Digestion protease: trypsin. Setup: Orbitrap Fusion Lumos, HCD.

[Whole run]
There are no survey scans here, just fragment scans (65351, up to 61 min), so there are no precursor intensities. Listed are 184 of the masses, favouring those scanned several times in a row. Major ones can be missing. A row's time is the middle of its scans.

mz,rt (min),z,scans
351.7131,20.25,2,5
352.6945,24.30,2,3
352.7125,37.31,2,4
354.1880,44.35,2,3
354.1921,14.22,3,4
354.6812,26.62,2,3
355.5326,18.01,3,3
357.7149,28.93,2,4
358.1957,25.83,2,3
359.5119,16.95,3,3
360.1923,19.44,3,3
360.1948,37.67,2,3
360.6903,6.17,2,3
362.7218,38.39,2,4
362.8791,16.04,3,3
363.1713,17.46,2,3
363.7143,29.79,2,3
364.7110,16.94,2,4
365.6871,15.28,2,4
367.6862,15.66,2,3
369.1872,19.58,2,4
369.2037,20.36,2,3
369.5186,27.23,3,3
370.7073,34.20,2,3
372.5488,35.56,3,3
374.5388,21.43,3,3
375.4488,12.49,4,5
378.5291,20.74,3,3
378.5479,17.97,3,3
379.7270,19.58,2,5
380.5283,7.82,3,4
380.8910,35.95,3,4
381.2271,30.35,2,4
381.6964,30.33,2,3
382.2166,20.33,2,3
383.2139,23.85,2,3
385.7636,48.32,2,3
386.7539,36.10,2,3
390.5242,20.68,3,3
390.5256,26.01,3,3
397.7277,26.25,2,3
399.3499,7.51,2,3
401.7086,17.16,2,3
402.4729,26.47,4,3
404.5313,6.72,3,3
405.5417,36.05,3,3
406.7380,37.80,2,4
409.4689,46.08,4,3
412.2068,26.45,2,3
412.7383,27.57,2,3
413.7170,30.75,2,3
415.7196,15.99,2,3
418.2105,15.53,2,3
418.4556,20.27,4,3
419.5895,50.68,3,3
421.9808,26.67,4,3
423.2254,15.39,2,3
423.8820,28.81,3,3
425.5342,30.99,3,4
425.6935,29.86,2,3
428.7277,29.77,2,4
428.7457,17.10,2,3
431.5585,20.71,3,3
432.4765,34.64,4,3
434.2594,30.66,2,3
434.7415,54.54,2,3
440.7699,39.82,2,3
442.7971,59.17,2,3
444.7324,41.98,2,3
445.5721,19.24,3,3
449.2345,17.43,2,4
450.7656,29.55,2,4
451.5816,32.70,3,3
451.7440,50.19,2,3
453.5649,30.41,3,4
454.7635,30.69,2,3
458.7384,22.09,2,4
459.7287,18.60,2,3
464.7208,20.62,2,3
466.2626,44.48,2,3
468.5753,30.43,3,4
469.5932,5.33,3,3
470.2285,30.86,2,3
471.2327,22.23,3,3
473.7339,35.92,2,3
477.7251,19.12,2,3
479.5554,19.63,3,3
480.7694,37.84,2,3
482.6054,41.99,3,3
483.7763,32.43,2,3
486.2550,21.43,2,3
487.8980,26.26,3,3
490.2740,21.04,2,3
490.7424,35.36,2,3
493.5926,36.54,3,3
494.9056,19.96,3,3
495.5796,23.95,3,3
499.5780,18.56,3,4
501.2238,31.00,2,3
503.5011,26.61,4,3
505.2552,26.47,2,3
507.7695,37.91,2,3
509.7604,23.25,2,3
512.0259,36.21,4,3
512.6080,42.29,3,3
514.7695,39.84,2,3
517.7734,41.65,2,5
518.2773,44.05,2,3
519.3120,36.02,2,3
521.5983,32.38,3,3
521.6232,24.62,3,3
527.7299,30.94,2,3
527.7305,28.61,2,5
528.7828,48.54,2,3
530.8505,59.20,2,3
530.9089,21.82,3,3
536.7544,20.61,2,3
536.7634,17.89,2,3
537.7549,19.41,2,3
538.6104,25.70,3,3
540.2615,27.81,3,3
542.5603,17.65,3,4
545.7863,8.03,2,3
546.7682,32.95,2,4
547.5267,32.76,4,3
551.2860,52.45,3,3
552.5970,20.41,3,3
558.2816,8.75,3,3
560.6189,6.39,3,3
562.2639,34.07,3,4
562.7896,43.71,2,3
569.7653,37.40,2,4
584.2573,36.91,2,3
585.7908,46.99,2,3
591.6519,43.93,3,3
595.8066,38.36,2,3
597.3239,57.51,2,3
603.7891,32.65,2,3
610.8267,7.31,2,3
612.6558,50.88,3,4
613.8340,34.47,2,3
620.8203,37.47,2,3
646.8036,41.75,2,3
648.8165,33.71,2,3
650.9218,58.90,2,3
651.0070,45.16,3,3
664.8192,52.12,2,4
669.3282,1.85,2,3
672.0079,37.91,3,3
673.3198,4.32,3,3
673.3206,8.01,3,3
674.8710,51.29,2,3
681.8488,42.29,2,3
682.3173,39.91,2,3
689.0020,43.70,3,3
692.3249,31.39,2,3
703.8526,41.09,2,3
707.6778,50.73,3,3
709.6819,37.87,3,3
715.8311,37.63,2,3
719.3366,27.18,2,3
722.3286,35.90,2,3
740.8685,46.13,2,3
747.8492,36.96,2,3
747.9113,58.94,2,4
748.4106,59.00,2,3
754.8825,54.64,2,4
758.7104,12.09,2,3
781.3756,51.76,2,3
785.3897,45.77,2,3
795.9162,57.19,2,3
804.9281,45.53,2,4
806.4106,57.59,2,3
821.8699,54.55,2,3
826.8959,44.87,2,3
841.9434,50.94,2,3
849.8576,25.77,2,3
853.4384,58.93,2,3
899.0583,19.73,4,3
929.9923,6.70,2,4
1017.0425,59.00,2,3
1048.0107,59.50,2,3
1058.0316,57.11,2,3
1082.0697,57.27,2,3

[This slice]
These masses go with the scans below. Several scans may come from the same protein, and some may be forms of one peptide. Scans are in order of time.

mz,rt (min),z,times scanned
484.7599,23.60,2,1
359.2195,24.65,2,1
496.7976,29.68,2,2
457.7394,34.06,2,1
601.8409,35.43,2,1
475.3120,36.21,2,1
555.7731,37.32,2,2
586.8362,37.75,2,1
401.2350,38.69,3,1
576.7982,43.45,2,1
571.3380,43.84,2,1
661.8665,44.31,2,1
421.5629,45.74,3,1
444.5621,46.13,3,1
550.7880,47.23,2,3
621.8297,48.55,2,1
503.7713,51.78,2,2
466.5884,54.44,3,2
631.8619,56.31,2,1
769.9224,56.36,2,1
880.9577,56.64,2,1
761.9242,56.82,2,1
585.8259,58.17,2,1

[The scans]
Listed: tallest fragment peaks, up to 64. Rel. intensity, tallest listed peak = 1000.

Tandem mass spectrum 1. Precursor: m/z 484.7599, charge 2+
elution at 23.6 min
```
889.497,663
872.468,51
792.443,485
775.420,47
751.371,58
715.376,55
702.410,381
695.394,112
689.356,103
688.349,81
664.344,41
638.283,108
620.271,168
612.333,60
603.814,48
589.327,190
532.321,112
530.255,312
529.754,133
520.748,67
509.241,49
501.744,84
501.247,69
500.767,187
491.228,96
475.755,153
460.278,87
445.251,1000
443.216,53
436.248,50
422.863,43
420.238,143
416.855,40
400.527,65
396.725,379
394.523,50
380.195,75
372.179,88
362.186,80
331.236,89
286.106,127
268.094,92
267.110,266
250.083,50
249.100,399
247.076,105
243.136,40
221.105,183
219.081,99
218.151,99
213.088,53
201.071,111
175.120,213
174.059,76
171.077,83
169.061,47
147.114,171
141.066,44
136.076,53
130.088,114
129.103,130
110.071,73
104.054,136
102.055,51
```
Best match: EHIEELAK (99%)
Assigned peaks:
249.100 → b2-H2O
702.410 → y6
267.110 → b2
589.327 → y5
147.114 → y1
620.271 → b5-H2O
475.755 → p-H2O^2
420.238 → y7^2
129.103 → y1-H2O
130.088 → y1-NH3
638.283 → b5
218.151 → y2
491.228 → b4-H2O
331.236 → y3
372.179 → internal-IEE
460.278 → y4
362.186 → b3-H2O
380.195 → b3
110.071 → Imm-H
751.371 → b6
443.216 → internal-EELA
102.055 → a1
509.241 → b4

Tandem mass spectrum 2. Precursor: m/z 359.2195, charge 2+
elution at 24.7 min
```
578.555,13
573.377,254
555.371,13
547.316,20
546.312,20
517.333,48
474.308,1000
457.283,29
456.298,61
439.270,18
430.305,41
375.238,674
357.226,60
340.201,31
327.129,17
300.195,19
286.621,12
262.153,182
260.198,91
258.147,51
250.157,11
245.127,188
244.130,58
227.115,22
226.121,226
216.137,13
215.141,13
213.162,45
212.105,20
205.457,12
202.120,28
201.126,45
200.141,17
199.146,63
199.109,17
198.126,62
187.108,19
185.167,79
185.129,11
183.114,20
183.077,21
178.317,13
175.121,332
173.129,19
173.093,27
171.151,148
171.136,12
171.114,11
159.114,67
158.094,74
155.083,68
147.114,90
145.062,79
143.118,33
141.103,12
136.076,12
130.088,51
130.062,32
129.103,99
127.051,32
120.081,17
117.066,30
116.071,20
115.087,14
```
Best match: GSVVLSR (98%)
Assigned peaks:
474.308 → y4
375.238 → y3
175.121 → y1
573.377 → y5
226.121 → b3-H2O
245.127 → y2-NH3
262.153 → y2
171.151 → internal-VV-CO
185.167 → internal-VL-CO
145.062 → b2
158.094 → y1-NH3
159.114 → internal-SV-CO
199.146 → internal-VV
456.298 → y4-H2O
357.226 → y3-H2O
244.130 → b3
213.162 → internal-VL
201.126 → internal-LS
127.051 → b2-H2O
117.066 → a2
457.283 → y4-NH3
183.114 → internal-LS-H2O
300.195 → internal-VLS
173.129 → internal-LS-CO
187.108 → internal-SV
555.371 → y5-H2O
216.137 → a3

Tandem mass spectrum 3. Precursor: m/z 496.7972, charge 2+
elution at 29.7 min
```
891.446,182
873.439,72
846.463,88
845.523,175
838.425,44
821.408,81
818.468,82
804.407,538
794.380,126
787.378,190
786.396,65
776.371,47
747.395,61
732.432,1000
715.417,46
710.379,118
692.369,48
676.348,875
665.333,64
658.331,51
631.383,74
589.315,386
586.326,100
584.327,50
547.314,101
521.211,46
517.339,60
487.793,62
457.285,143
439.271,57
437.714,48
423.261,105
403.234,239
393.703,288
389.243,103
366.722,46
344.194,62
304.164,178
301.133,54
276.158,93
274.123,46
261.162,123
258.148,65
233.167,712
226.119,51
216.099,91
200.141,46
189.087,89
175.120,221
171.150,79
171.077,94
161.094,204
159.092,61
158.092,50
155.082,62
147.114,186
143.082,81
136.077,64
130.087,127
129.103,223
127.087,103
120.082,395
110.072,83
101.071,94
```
Best match: FITNKLEK (99%)
Assigned peaks:
732.432 → y6
233.167 → a2
120.082 → Imm-F
129.103 → y1-H2O
147.114 → y1
845.523 → y7
130.087 → y1-NH3
261.162 → b2
423.261 → y7^2
389.243 → y3
276.158 → y2
631.383 → y5
258.148 → y2-H2O
487.793 → p-H2O^2
344.194 → internal-TNK
517.339 → y4
366.722 → y6^2
Probable co-eluting peptide: TSQSWVER [z=2] - y1 175.120, b2 189.087, y2 304.164, y3 403.234, y4 589.315, y5 676.348, y6 804.407

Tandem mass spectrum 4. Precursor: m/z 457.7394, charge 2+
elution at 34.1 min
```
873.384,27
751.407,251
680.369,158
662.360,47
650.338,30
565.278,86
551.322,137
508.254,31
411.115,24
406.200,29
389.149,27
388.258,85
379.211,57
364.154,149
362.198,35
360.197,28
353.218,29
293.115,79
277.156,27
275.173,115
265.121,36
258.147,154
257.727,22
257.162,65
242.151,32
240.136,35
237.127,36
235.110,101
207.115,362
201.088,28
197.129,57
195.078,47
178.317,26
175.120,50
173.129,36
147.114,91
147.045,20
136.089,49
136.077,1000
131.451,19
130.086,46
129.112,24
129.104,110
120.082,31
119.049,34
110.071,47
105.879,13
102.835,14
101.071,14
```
Best match: YAEYLQK (99%)
Assigned peaks:
136.077 → Imm-Y
207.115 → a2
751.407 → y6
680.369 → y5
258.147 → y2-NH3
364.154 → b3
551.322 → y4
275.173 → y2
129.104 → y1-H2O
235.110 → b2
147.114 → y1
388.258 → y3
293.115 → internal-EY
257.162 → y2-H2O
662.360 → y5-H2O
130.086 → y1-NH3
265.121 → internal-EY-CO
242.151 → internal-LQ
406.200 → internal-EYL
201.088 → internal-AE
277.156 → internal-YL
101.071 → Imm-Q

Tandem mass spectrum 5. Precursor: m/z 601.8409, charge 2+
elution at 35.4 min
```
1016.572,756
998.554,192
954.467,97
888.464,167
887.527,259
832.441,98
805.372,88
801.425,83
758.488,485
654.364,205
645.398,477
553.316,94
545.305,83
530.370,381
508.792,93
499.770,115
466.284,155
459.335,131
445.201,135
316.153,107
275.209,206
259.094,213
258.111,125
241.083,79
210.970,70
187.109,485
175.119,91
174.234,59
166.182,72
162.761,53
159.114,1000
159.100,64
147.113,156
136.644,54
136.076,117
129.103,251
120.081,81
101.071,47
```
Best match: SVEELN[Deamidated]AAIKK (99%)
Assigned peaks:
159.114 → a2
1016.572 → y9
758.488 → y7
187.109 → b2
645.398 → y6
530.370 → y5
887.527 → y8
129.103 → y1-H2O
259.094 → internal-EE
275.209 → y2
998.554 → y9-H2O
147.113 → y1
445.201 → b4
459.335 → y4
258.111 → internal-N[Deamidated]AA
316.153 → b3
508.792 → y9^2
241.083 → internal-EE-H2O

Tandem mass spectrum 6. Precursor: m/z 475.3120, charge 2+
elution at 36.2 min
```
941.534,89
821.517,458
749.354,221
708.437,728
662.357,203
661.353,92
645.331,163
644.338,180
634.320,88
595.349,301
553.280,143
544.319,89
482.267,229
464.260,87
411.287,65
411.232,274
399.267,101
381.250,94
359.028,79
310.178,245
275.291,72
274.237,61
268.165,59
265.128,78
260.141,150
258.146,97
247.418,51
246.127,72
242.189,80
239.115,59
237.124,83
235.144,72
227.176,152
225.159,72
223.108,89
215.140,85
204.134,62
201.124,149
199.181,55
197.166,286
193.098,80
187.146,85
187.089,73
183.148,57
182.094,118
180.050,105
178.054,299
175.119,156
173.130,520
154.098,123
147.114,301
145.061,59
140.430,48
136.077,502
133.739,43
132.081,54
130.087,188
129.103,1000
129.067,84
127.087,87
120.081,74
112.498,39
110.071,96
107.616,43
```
Best match: KIIIATYK (99%)
Assigned peaks:
129.103 → y1-H2O
708.437 → y6
136.077 → Imm-Y
821.517 → y7
147.114 → y1
595.349 → y5
411.232 → y3
310.178 → y2
482.267 → y4
130.087 → y1-NH3
399.267 → internal-IIAT
464.260 → y4-H2O
242.189 → b2
225.159 → b2-NH3

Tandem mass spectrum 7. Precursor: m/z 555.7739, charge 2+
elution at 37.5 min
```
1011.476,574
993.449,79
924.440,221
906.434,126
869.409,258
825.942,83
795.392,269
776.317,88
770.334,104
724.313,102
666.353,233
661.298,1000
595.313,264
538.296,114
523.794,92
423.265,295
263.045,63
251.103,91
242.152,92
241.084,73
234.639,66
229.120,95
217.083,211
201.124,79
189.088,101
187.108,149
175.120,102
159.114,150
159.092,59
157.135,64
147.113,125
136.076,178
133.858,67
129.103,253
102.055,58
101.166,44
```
Best match: VSEEAGDYIK (99%)
Assigned peaks:
1011.476 → y9
423.265 → y3
795.392 → y7
595.313 → y5
129.103 → y1-H2O
666.353 → y6
924.440 → y8
217.083 → internal-SE
136.076 → Imm-Y
159.114 → a2
187.108 → b2
906.434 → y8-H2O
147.113 → y1
538.296 → y4
189.088 → internal-SE-CO
993.449 → y9-H2O
102.055 → Imm-E

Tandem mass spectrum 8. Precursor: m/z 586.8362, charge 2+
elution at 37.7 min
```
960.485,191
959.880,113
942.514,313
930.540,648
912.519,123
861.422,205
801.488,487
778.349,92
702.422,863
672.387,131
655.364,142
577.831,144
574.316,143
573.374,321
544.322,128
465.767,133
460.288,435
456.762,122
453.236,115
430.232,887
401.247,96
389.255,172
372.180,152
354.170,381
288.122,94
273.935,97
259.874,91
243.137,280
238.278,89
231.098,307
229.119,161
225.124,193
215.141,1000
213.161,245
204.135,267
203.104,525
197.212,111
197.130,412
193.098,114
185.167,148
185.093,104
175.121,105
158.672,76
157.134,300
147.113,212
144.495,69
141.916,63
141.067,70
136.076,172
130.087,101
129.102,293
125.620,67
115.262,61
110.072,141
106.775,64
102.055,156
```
Best match: EIEVEIANKK (99%)
Assigned peaks:
215.141 → a2
702.422 → y6
930.540 → y8
801.488 → y7
460.288 → y4
354.170 → b3-H2O
573.374 → y5
129.102 → y1-H2O
243.137 → b2
147.113 → y1
225.124 → b2-H2O
389.255 → y3
229.119 → internal-EV
102.055 → a1
372.180 → b3
577.831 → p-H2O^2
465.767 → y8^2
912.519 → y8-H2O
456.762 → y8-H2O^2
453.236 → b4-H2O
130.087 → y1-NH3
401.247 → y7^2

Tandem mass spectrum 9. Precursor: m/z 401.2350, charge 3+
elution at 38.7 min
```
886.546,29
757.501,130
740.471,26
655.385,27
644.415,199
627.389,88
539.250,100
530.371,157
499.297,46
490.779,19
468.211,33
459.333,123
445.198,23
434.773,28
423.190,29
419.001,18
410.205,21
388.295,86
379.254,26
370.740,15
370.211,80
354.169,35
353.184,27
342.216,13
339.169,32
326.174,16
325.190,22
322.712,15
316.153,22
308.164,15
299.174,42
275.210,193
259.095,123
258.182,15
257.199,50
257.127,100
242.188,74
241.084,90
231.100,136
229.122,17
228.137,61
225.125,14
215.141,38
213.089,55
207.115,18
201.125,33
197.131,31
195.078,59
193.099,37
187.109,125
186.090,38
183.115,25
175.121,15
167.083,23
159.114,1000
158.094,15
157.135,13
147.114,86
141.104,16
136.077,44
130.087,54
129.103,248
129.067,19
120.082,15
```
Relative to scan 5, the neutral mass is about 0.98 Da lighter. The peaks in common include that scan's b2, b3, b4, y1, y2, y4 and y5. Moved by the same mass: scan 5's y6 to 644.415, y7 to 757.501, y8 to 886.546.
Best match: SVEELNAAIKK (99%)
Assigned peaks:
159.114 → a2
129.103 → y1-H2O
644.415 → y6
275.210 → y2
530.371 → y5
231.100 → internal-EE-CO
757.501 → y7
187.109 → b2
259.095 → internal-EE
459.333 → y4
257.127 → internal-NAA
241.084 → internal-EE-H2O
627.389 → y6-NH3
388.295 → y3
147.114 → y1
370.211 → internal-LNAA
242.188 → internal-IK
228.137 → internal-LN
130.087 → y1-NH3
257.199 → y2-H2O
499.297 → y9-H2O^2
299.174 → internal-LNA
186.090 → internal-NA
201.125 → internal-VE-CO
886.546 → y8
434.773 → y8-H2O^2
379.254 → y7^2
740.471 → y7-NH3
445.198 → b4
316.153 → b3
229.122 → internal-VE
158.094 → internal-NA-CO
258.182 → y2-NH3
322.712 → y6^2
370.740 → y7-NH3^2

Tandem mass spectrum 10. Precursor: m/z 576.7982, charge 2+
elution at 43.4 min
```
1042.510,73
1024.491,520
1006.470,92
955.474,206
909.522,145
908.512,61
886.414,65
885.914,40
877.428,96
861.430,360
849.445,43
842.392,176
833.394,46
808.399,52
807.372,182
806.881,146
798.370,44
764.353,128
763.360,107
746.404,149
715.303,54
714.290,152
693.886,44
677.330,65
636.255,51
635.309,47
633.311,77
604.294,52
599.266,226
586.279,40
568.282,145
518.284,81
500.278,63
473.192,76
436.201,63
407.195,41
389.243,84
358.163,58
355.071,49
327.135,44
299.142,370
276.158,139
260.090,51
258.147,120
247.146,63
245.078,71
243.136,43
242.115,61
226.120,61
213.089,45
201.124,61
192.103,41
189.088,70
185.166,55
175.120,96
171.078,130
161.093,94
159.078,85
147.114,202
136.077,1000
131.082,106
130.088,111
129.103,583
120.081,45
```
Best match: KYDLDEIEK (99%)
Assigned peaks:
136.077 → Imm-Y
129.103 → y1-H2O
1024.491 → y8
861.430 → y7
147.114 → y1
746.404 → y6
568.282 → p-NH3^2
276.158 → y2
764.353 → b6
258.147 → y2-H2O
130.088 → y1-NH3
877.428 → b7
1006.470 → b8
389.243 → y3
518.284 → y4
633.311 → y5
473.192 → internal-DLDE
245.078 → internal-DE
500.278 → y4-H2O
358.163 → internal-LDE
635.309 → b5
243.136 → internal-EI
849.445 → a7
407.195 → b3

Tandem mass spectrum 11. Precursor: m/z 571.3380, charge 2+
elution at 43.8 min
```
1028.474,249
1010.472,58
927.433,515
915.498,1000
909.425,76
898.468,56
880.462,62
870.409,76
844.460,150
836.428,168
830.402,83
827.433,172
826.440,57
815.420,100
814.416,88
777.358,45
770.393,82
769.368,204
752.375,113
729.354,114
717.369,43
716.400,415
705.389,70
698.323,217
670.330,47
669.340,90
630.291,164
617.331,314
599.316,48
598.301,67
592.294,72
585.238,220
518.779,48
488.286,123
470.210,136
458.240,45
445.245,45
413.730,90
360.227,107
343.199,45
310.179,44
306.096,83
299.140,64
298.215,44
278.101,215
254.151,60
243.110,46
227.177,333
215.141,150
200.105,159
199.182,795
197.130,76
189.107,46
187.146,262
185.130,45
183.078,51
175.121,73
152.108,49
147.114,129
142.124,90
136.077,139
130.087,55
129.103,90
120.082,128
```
Best match: LIAQVEQNVK (99%)
Assigned peaks:
915.498 → y8
199.182 → a2
716.400 → y6
227.177 → b2
617.331 → y5
827.433 → y7-NH3
200.105 → internal-AQ
844.460 → y7
147.114 → y1
488.286 → y4
360.227 → y3
413.730 → y7-H2O^2
129.103 → y1-H2O
898.468 → y8-NH3
130.087 → y1-NH3
599.316 → y5-H2O
243.110 → internal-QN
343.199 → y3-NH3
185.130 → internal-IA
298.215 → b3
Probable co-eluting peptide: HLSPYATLTVGDSSHK [z=3] - y4 458.240, b5 598.301, y6 630.291, b6 669.340, y7 729.354, b7 770.393, y8 830.402

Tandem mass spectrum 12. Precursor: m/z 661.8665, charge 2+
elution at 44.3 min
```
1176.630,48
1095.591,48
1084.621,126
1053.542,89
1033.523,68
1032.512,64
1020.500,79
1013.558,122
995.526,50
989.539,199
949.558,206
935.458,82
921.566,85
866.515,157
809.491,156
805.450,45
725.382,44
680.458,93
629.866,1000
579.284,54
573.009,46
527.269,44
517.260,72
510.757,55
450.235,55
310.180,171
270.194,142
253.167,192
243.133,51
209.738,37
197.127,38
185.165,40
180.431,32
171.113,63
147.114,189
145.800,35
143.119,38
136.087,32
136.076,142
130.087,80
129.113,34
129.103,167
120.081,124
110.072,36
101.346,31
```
Best match: IRPSLIEGM[Oxidation]YK (99%)
Assigned peaks:
629.866 → p-CH4SO^2
949.558 → b9-CH4SO
989.539 → y9-CH4SO
253.167 → b2-NH3
147.114 → y1
310.180 → y2
129.103 → y1-H2O
866.515 → b8
809.491 → b7
136.076 → Imm-Y
270.194 → b2
1013.558 → b9
680.458 → b6
1053.542 → y9
130.087 → y1-NH3
579.284 → y5-CH4SO
995.526 → b9-H2O
1176.630 → b10
805.450 → y7-CH4SO
527.269 → y9^2

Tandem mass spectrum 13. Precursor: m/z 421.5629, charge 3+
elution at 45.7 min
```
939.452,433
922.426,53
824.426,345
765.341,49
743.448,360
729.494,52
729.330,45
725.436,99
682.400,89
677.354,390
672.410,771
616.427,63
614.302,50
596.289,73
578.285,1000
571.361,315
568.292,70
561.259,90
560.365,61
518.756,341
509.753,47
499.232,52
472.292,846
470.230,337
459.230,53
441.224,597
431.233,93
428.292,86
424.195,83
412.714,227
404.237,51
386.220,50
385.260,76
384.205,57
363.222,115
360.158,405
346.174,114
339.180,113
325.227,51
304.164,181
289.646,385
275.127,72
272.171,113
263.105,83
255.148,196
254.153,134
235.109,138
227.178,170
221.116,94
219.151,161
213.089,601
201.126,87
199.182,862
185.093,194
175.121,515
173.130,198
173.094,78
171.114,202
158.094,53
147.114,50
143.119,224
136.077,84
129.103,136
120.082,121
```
Best match: LLPDFVHHER (99%)
Assigned peaks:
578.285 → y4
199.182 → a2
213.089 → internal-PD
441.224 → y3
175.121 → y1
939.452 → y7
360.158 → internal-PDF
677.354 → y5
289.646 → y4^2
824.426 → y6
518.756 → y8^2
470.230 → y7^2
412.714 → y6^2
185.093 → internal-PD-CO
304.164 → y2
227.178 → b2
235.109 → internal-DF-CO
120.082 → Imm-F
346.174 → y8^3
339.180 → y5^2
221.116 → y3^2
561.259 → y4-NH3
263.105 → internal-DF
424.195 → y3-NH3
596.289 → internal-PDFVH
275.127 → internal-HH
384.205 → internal-FVH
922.426 → y7-NH3
459.230 → internal-PDFV
158.094 → y1-NH3
499.232 → internal-DFVH
509.753 → y8-H2O^2

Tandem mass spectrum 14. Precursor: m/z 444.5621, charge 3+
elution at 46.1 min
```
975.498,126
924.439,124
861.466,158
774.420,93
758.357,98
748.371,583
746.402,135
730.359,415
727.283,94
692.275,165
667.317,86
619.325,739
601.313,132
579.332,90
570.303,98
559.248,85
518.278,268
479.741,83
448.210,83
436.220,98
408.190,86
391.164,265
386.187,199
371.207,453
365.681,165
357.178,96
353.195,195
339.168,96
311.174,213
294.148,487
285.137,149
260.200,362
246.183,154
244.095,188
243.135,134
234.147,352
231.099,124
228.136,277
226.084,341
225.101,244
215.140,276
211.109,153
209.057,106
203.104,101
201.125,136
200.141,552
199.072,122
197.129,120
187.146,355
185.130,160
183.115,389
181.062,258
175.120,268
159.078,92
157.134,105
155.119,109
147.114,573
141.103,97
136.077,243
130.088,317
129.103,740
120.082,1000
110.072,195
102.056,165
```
Best match: ENINLETFHSK (99%)
Assigned peaks:
120.082 → Imm-F
129.103 → y1-H2O
619.325 → y5
748.371 → y6
147.114 → y1
200.141 → internal-NI-CO
371.207 → y3
730.359 → y6-H2O
234.147 → y2
226.084 → b2-H2O
130.088 → y1-NH3
228.136 → internal-NI
215.140 → internal-LE-CO
518.278 → y4
225.101 → internal-HS
386.187 → internal-TFH
110.072 → Imm-H
353.195 → y3-H2O
244.095 → b2
365.681 → y6-H2O^2
102.056 → a1
285.137 → internal-FH
243.135 → internal-LE
601.313 → y5-H2O
975.498 → y8
231.099 → internal-ET
203.104 → internal-ET-CO
339.168 → b3-H2O
357.178 → b3
479.741 → y8-NH3^2

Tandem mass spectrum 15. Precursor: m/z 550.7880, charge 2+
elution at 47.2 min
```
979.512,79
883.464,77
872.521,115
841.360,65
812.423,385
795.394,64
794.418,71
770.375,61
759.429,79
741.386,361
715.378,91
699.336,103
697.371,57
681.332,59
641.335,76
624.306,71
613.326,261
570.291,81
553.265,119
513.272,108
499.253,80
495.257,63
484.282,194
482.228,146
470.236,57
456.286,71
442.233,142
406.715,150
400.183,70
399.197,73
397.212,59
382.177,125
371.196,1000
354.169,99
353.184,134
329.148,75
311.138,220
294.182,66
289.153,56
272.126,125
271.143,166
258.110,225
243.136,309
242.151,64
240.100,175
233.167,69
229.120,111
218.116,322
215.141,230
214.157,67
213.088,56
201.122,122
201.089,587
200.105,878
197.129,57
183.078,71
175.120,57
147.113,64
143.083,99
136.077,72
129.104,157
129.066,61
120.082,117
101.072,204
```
Best match: LEQIEQAAQA (99%)
Assigned peaks:
371.196 → b3
200.105 → y2-H2O
201.089 → y2-NH3
812.423 → b7
741.386 → b6
218.116 → y2
243.136 → b2
613.326 → b5
215.141 → a2
258.110 → internal-EQ
311.138 → internal-EQA-H2O
101.072 → Imm-Q
484.282 → b4
240.100 → internal-EQ-H2O
271.143 → y3-H2O
442.233 → internal-IEQA
353.184 → b3-H2O
272.126 → y3-NH3
354.169 → b3-NH3
143.083 → internal-AA
499.253 → internal-QIEQ
883.464 → b8
329.148 → internal-EQA
456.286 → a4
794.418 → b7-H2O
214.157 → internal-QI-CO
795.394 → b7-NH3
242.151 → internal-QI
289.153 → y3

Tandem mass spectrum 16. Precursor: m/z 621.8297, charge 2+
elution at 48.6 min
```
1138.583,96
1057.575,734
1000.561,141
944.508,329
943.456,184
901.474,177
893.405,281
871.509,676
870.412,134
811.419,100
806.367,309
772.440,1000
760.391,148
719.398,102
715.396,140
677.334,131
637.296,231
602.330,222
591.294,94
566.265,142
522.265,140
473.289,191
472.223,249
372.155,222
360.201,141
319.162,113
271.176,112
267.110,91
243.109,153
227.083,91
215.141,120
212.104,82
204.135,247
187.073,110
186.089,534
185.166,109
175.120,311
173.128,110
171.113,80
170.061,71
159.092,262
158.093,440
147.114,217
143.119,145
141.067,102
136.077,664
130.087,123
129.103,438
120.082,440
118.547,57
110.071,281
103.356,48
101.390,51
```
Best match: NAGEVGIEIGQR (99%)
Assigned peaks:
772.440 → y7
1057.575 → y10
871.509 → y8
186.089 → b2
158.093 → a2
175.120 → y1
602.330 → y5
372.155 → b4
473.289 → y4
243.109 → b3
143.119 → internal-GI-CO
360.201 → y3
1000.561 → y9
187.073 → internal-GE
171.113 → internal-GI

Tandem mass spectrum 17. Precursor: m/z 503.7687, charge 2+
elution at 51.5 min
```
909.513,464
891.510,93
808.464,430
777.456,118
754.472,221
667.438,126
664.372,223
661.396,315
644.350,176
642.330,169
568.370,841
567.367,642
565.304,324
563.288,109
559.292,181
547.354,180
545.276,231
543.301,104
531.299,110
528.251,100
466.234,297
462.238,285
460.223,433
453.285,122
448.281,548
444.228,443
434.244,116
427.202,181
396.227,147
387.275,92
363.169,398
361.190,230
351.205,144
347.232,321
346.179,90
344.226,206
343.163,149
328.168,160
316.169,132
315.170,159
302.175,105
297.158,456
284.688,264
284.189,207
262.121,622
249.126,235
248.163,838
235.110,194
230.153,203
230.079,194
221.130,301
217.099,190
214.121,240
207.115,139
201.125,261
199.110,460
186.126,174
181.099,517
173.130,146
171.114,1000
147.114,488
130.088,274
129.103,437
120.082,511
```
Best match: NDLVVN[Deamidated]GFK (99%)
Assigned peaks:
120.082 → Imm-F
147.114 → y1
129.103 → y1-H2O
565.304 → y5
466.234 → y4
130.088 → y1-NH3
664.372 → y6
230.079 → b2
315.170 → a3
343.163 → b3
351.205 → y3
777.456 → y7

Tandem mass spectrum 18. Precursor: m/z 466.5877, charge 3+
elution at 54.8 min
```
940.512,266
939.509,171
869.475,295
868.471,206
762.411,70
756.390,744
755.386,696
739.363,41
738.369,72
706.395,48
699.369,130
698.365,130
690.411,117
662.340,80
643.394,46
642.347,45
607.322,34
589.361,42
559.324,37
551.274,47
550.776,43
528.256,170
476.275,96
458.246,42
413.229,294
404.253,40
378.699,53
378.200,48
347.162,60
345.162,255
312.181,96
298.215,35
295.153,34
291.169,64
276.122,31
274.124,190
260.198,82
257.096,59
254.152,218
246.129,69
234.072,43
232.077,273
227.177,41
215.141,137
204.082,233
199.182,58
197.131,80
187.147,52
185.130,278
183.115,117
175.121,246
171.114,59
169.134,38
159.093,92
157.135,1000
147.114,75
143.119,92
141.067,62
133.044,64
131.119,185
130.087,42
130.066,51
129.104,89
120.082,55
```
Best match: AILC[Carbamidomethyl]AIGGLDTHR picked at isotope +1 (99%)
Assigned peaks:
157.135 → a2
756.390 → y7 13C
755.386 → y7
869.475 → y8 13C
413.229 → y3
185.130 → b2
232.077 → internal-C[Carbamidomethyl]A
940.512 → y9 13C
345.162 → internal-LC[Carbamidomethyl]A
175.121 → y1
204.082 → internal-C[Carbamidomethyl]A-CO
868.471 → y8
274.124 → internal-LC[Carbamidomethyl]
939.509 → y9
528.256 → y4
699.369 → y6 13C
698.365 → y6
312.181 → y2
143.119 → internal-IG-CO
246.129 → internal-LC[Carbamidomethyl]-CO
133.044 → Imm-C(cam)
171.114 → internal-IG
199.182 → internal-IL-CO
378.699 → y7^2 13C
378.200 → y7^2
458.246 → b4
227.177 → internal-IL
298.215 → b3
295.153 → y2-NH3

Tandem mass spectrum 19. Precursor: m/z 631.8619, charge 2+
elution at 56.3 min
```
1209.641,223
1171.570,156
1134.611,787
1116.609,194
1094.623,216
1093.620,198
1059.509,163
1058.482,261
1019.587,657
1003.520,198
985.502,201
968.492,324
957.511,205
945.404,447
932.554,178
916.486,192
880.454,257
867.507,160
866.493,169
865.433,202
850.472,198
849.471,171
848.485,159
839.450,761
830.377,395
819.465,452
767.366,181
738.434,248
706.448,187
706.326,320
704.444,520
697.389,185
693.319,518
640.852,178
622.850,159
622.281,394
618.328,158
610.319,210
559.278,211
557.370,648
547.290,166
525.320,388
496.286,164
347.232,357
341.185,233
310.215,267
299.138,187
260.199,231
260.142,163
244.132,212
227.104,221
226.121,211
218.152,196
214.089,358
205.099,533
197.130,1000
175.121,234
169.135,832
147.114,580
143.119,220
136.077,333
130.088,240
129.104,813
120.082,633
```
Best match: KDSLDFPLSLK (99%)
Assigned peaks:
129.104 → y1-H2O
1134.611 → y10
1019.587 → y9
557.370 → y5
120.082 → Imm-F
147.114 → y1
704.444 → y6
819.465 → y7
347.232 → y3
130.088 → y1-NH3
260.199 → y2
227.104 → b2-NH3
244.132 → b2
226.121 → b2-H2O
559.278 → b5
985.502 → b9-H2O
1003.520 → b9
1116.609 → b10
916.486 → b8
932.554 → y8
622.850 → p-H2O^2

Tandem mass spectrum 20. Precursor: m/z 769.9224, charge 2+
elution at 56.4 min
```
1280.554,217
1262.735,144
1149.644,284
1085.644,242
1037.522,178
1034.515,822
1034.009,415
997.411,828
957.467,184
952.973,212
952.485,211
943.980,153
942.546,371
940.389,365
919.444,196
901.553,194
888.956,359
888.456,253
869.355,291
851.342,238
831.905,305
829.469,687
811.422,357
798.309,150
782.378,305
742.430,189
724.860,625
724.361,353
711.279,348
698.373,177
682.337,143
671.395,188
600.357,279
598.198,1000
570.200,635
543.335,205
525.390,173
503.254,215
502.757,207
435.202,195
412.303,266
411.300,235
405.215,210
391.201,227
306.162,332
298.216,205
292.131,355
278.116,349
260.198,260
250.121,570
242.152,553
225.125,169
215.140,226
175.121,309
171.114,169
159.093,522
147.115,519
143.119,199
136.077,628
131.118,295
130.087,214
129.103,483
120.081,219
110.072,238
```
Best match: NYLTM[Oxidation]AVLDNLKK (90%)
Assigned peaks:
136.077 → Imm-Y
250.121 → a2
147.115 → y1
129.103 → y1-H2O
278.116 → b2
391.201 → b3
130.087 → y1-NH3

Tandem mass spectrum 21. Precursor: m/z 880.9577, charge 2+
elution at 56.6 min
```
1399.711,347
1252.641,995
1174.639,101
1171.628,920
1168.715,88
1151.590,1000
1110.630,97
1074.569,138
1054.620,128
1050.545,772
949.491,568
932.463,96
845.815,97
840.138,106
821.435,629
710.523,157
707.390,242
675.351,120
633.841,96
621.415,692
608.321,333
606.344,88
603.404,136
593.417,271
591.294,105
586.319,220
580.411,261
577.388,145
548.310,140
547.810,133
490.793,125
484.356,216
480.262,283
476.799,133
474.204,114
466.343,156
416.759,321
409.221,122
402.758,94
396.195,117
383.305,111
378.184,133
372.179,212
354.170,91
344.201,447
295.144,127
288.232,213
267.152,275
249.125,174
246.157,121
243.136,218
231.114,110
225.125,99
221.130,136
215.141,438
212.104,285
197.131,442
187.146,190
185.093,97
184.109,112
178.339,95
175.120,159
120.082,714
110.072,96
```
Best match: LTFFTTTQNVQAYAR (99%)
Assigned peaks:
1151.590 → y10
1252.641 → y11
1050.545 → y9
120.082 → Imm-F
821.435 → y7
949.491 → y8
344.201 → b3-H2O
197.131 → b2-H2O
215.141 → b2
1399.711 → y12
608.321 → y5
480.262 → y4
267.152 → internal-FF-CO
707.390 → y6
187.146 → a2
249.125 → internal-TF
175.120 → y1
221.130 → internal-TF-CO
378.184 → internal-TFF-H2O
295.144 → internal-FF
409.221 → y3
246.157 → y2
396.195 → internal-TFF
231.114 → internal-TF-H2O
591.294 → y5-NH3
932.463 → y8-NH3

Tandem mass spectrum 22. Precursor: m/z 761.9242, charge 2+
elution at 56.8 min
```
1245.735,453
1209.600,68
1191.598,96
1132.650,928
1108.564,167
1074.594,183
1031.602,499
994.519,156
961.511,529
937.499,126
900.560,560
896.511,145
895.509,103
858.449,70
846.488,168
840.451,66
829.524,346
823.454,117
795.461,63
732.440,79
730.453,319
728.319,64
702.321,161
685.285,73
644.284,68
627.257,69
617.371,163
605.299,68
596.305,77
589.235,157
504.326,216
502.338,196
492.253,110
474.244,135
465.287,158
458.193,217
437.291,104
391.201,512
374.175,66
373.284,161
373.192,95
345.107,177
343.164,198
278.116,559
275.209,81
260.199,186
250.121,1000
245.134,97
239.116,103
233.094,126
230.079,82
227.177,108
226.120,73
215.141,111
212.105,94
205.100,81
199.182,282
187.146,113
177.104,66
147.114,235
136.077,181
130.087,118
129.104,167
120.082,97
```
Compared with scan 20, this peptide measures about 16.00 Da lighter. Shared peaks include scan 20's b2, b3 and y1.
Best match: NYLTMAVLDNLKK (99%)
Assigned peaks:
250.121 → a2
1132.650 → y10
900.560 → y8
278.116 → b2
391.201 → b3
1031.602 → y9
1245.735 → y11
829.524 → y7
730.453 → y6
147.114 → y1
343.164 → internal-LDN
502.338 → y4
136.077 → Imm-Y
129.104 → y1-H2O
617.371 → y5
474.244 → b4-H2O
130.087 → y1-NH3
187.146 → internal-LT-CO
215.141 → internal-LT
492.253 → b4
373.192 → b3-H2O
230.079 → internal-DN
275.209 → y2
374.175 → b3-NH3

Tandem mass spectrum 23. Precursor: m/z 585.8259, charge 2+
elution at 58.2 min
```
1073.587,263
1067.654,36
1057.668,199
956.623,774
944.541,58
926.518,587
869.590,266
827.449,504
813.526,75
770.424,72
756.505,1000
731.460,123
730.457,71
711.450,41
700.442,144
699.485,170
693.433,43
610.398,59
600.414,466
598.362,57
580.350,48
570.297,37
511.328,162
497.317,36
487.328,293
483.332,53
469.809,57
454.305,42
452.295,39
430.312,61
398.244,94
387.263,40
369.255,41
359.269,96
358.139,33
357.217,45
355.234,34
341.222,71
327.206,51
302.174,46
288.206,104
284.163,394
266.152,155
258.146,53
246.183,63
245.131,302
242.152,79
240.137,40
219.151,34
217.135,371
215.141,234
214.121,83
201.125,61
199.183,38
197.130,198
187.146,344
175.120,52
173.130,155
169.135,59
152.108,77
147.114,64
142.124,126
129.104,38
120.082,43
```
Best match: PFVGSLTFFR (99%)
Assigned peaks:
926.518 → y8
827.449 → y7
284.163 → internal-SLT-H2O
217.135 → a2
245.131 → b2
1073.587 → y9
770.424 → y6
258.146 → internal-GSL
175.120 → y1
302.174 → internal-SLT
357.217 → internal-VGSL
120.082 → Imm-F
240.137 → internal-GSL-H2O

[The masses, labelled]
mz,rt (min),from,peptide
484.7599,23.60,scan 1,EHIEELAK
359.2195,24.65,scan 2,GSVVLSR
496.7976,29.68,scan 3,FITNKLEK
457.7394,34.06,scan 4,YAEYLQK
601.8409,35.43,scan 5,SVEELN[Deamidated]AAIKK
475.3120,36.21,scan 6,KIIIATYK
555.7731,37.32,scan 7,VSEEAGDYIK
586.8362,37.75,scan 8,EIEVEIANKK
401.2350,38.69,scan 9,SVEELNAAIKK
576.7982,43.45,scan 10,KYDLDEIEK
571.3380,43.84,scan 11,LIAQVEQNVK
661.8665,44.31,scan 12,IRPSLIEGM[Oxidation]YK
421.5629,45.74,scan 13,LLPDFVHHER
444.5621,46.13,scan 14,ENINLETFHSK
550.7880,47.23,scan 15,LEQIEQAAQA
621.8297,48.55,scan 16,NAGEVGIEIGQR
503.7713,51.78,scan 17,NDLVVN[Deamidated]GFK
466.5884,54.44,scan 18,AILC[Carbamidomethyl]AIGGLDTHR picked at isotope +1
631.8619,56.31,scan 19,KDSLDFPLSLK
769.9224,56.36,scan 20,NYLTM[Oxidation]AVLDNLKK
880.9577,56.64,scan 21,LTFFTTTQNVQAYAR
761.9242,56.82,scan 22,NYLTMAVLDNLKK
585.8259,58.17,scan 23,PFVGSLTFFR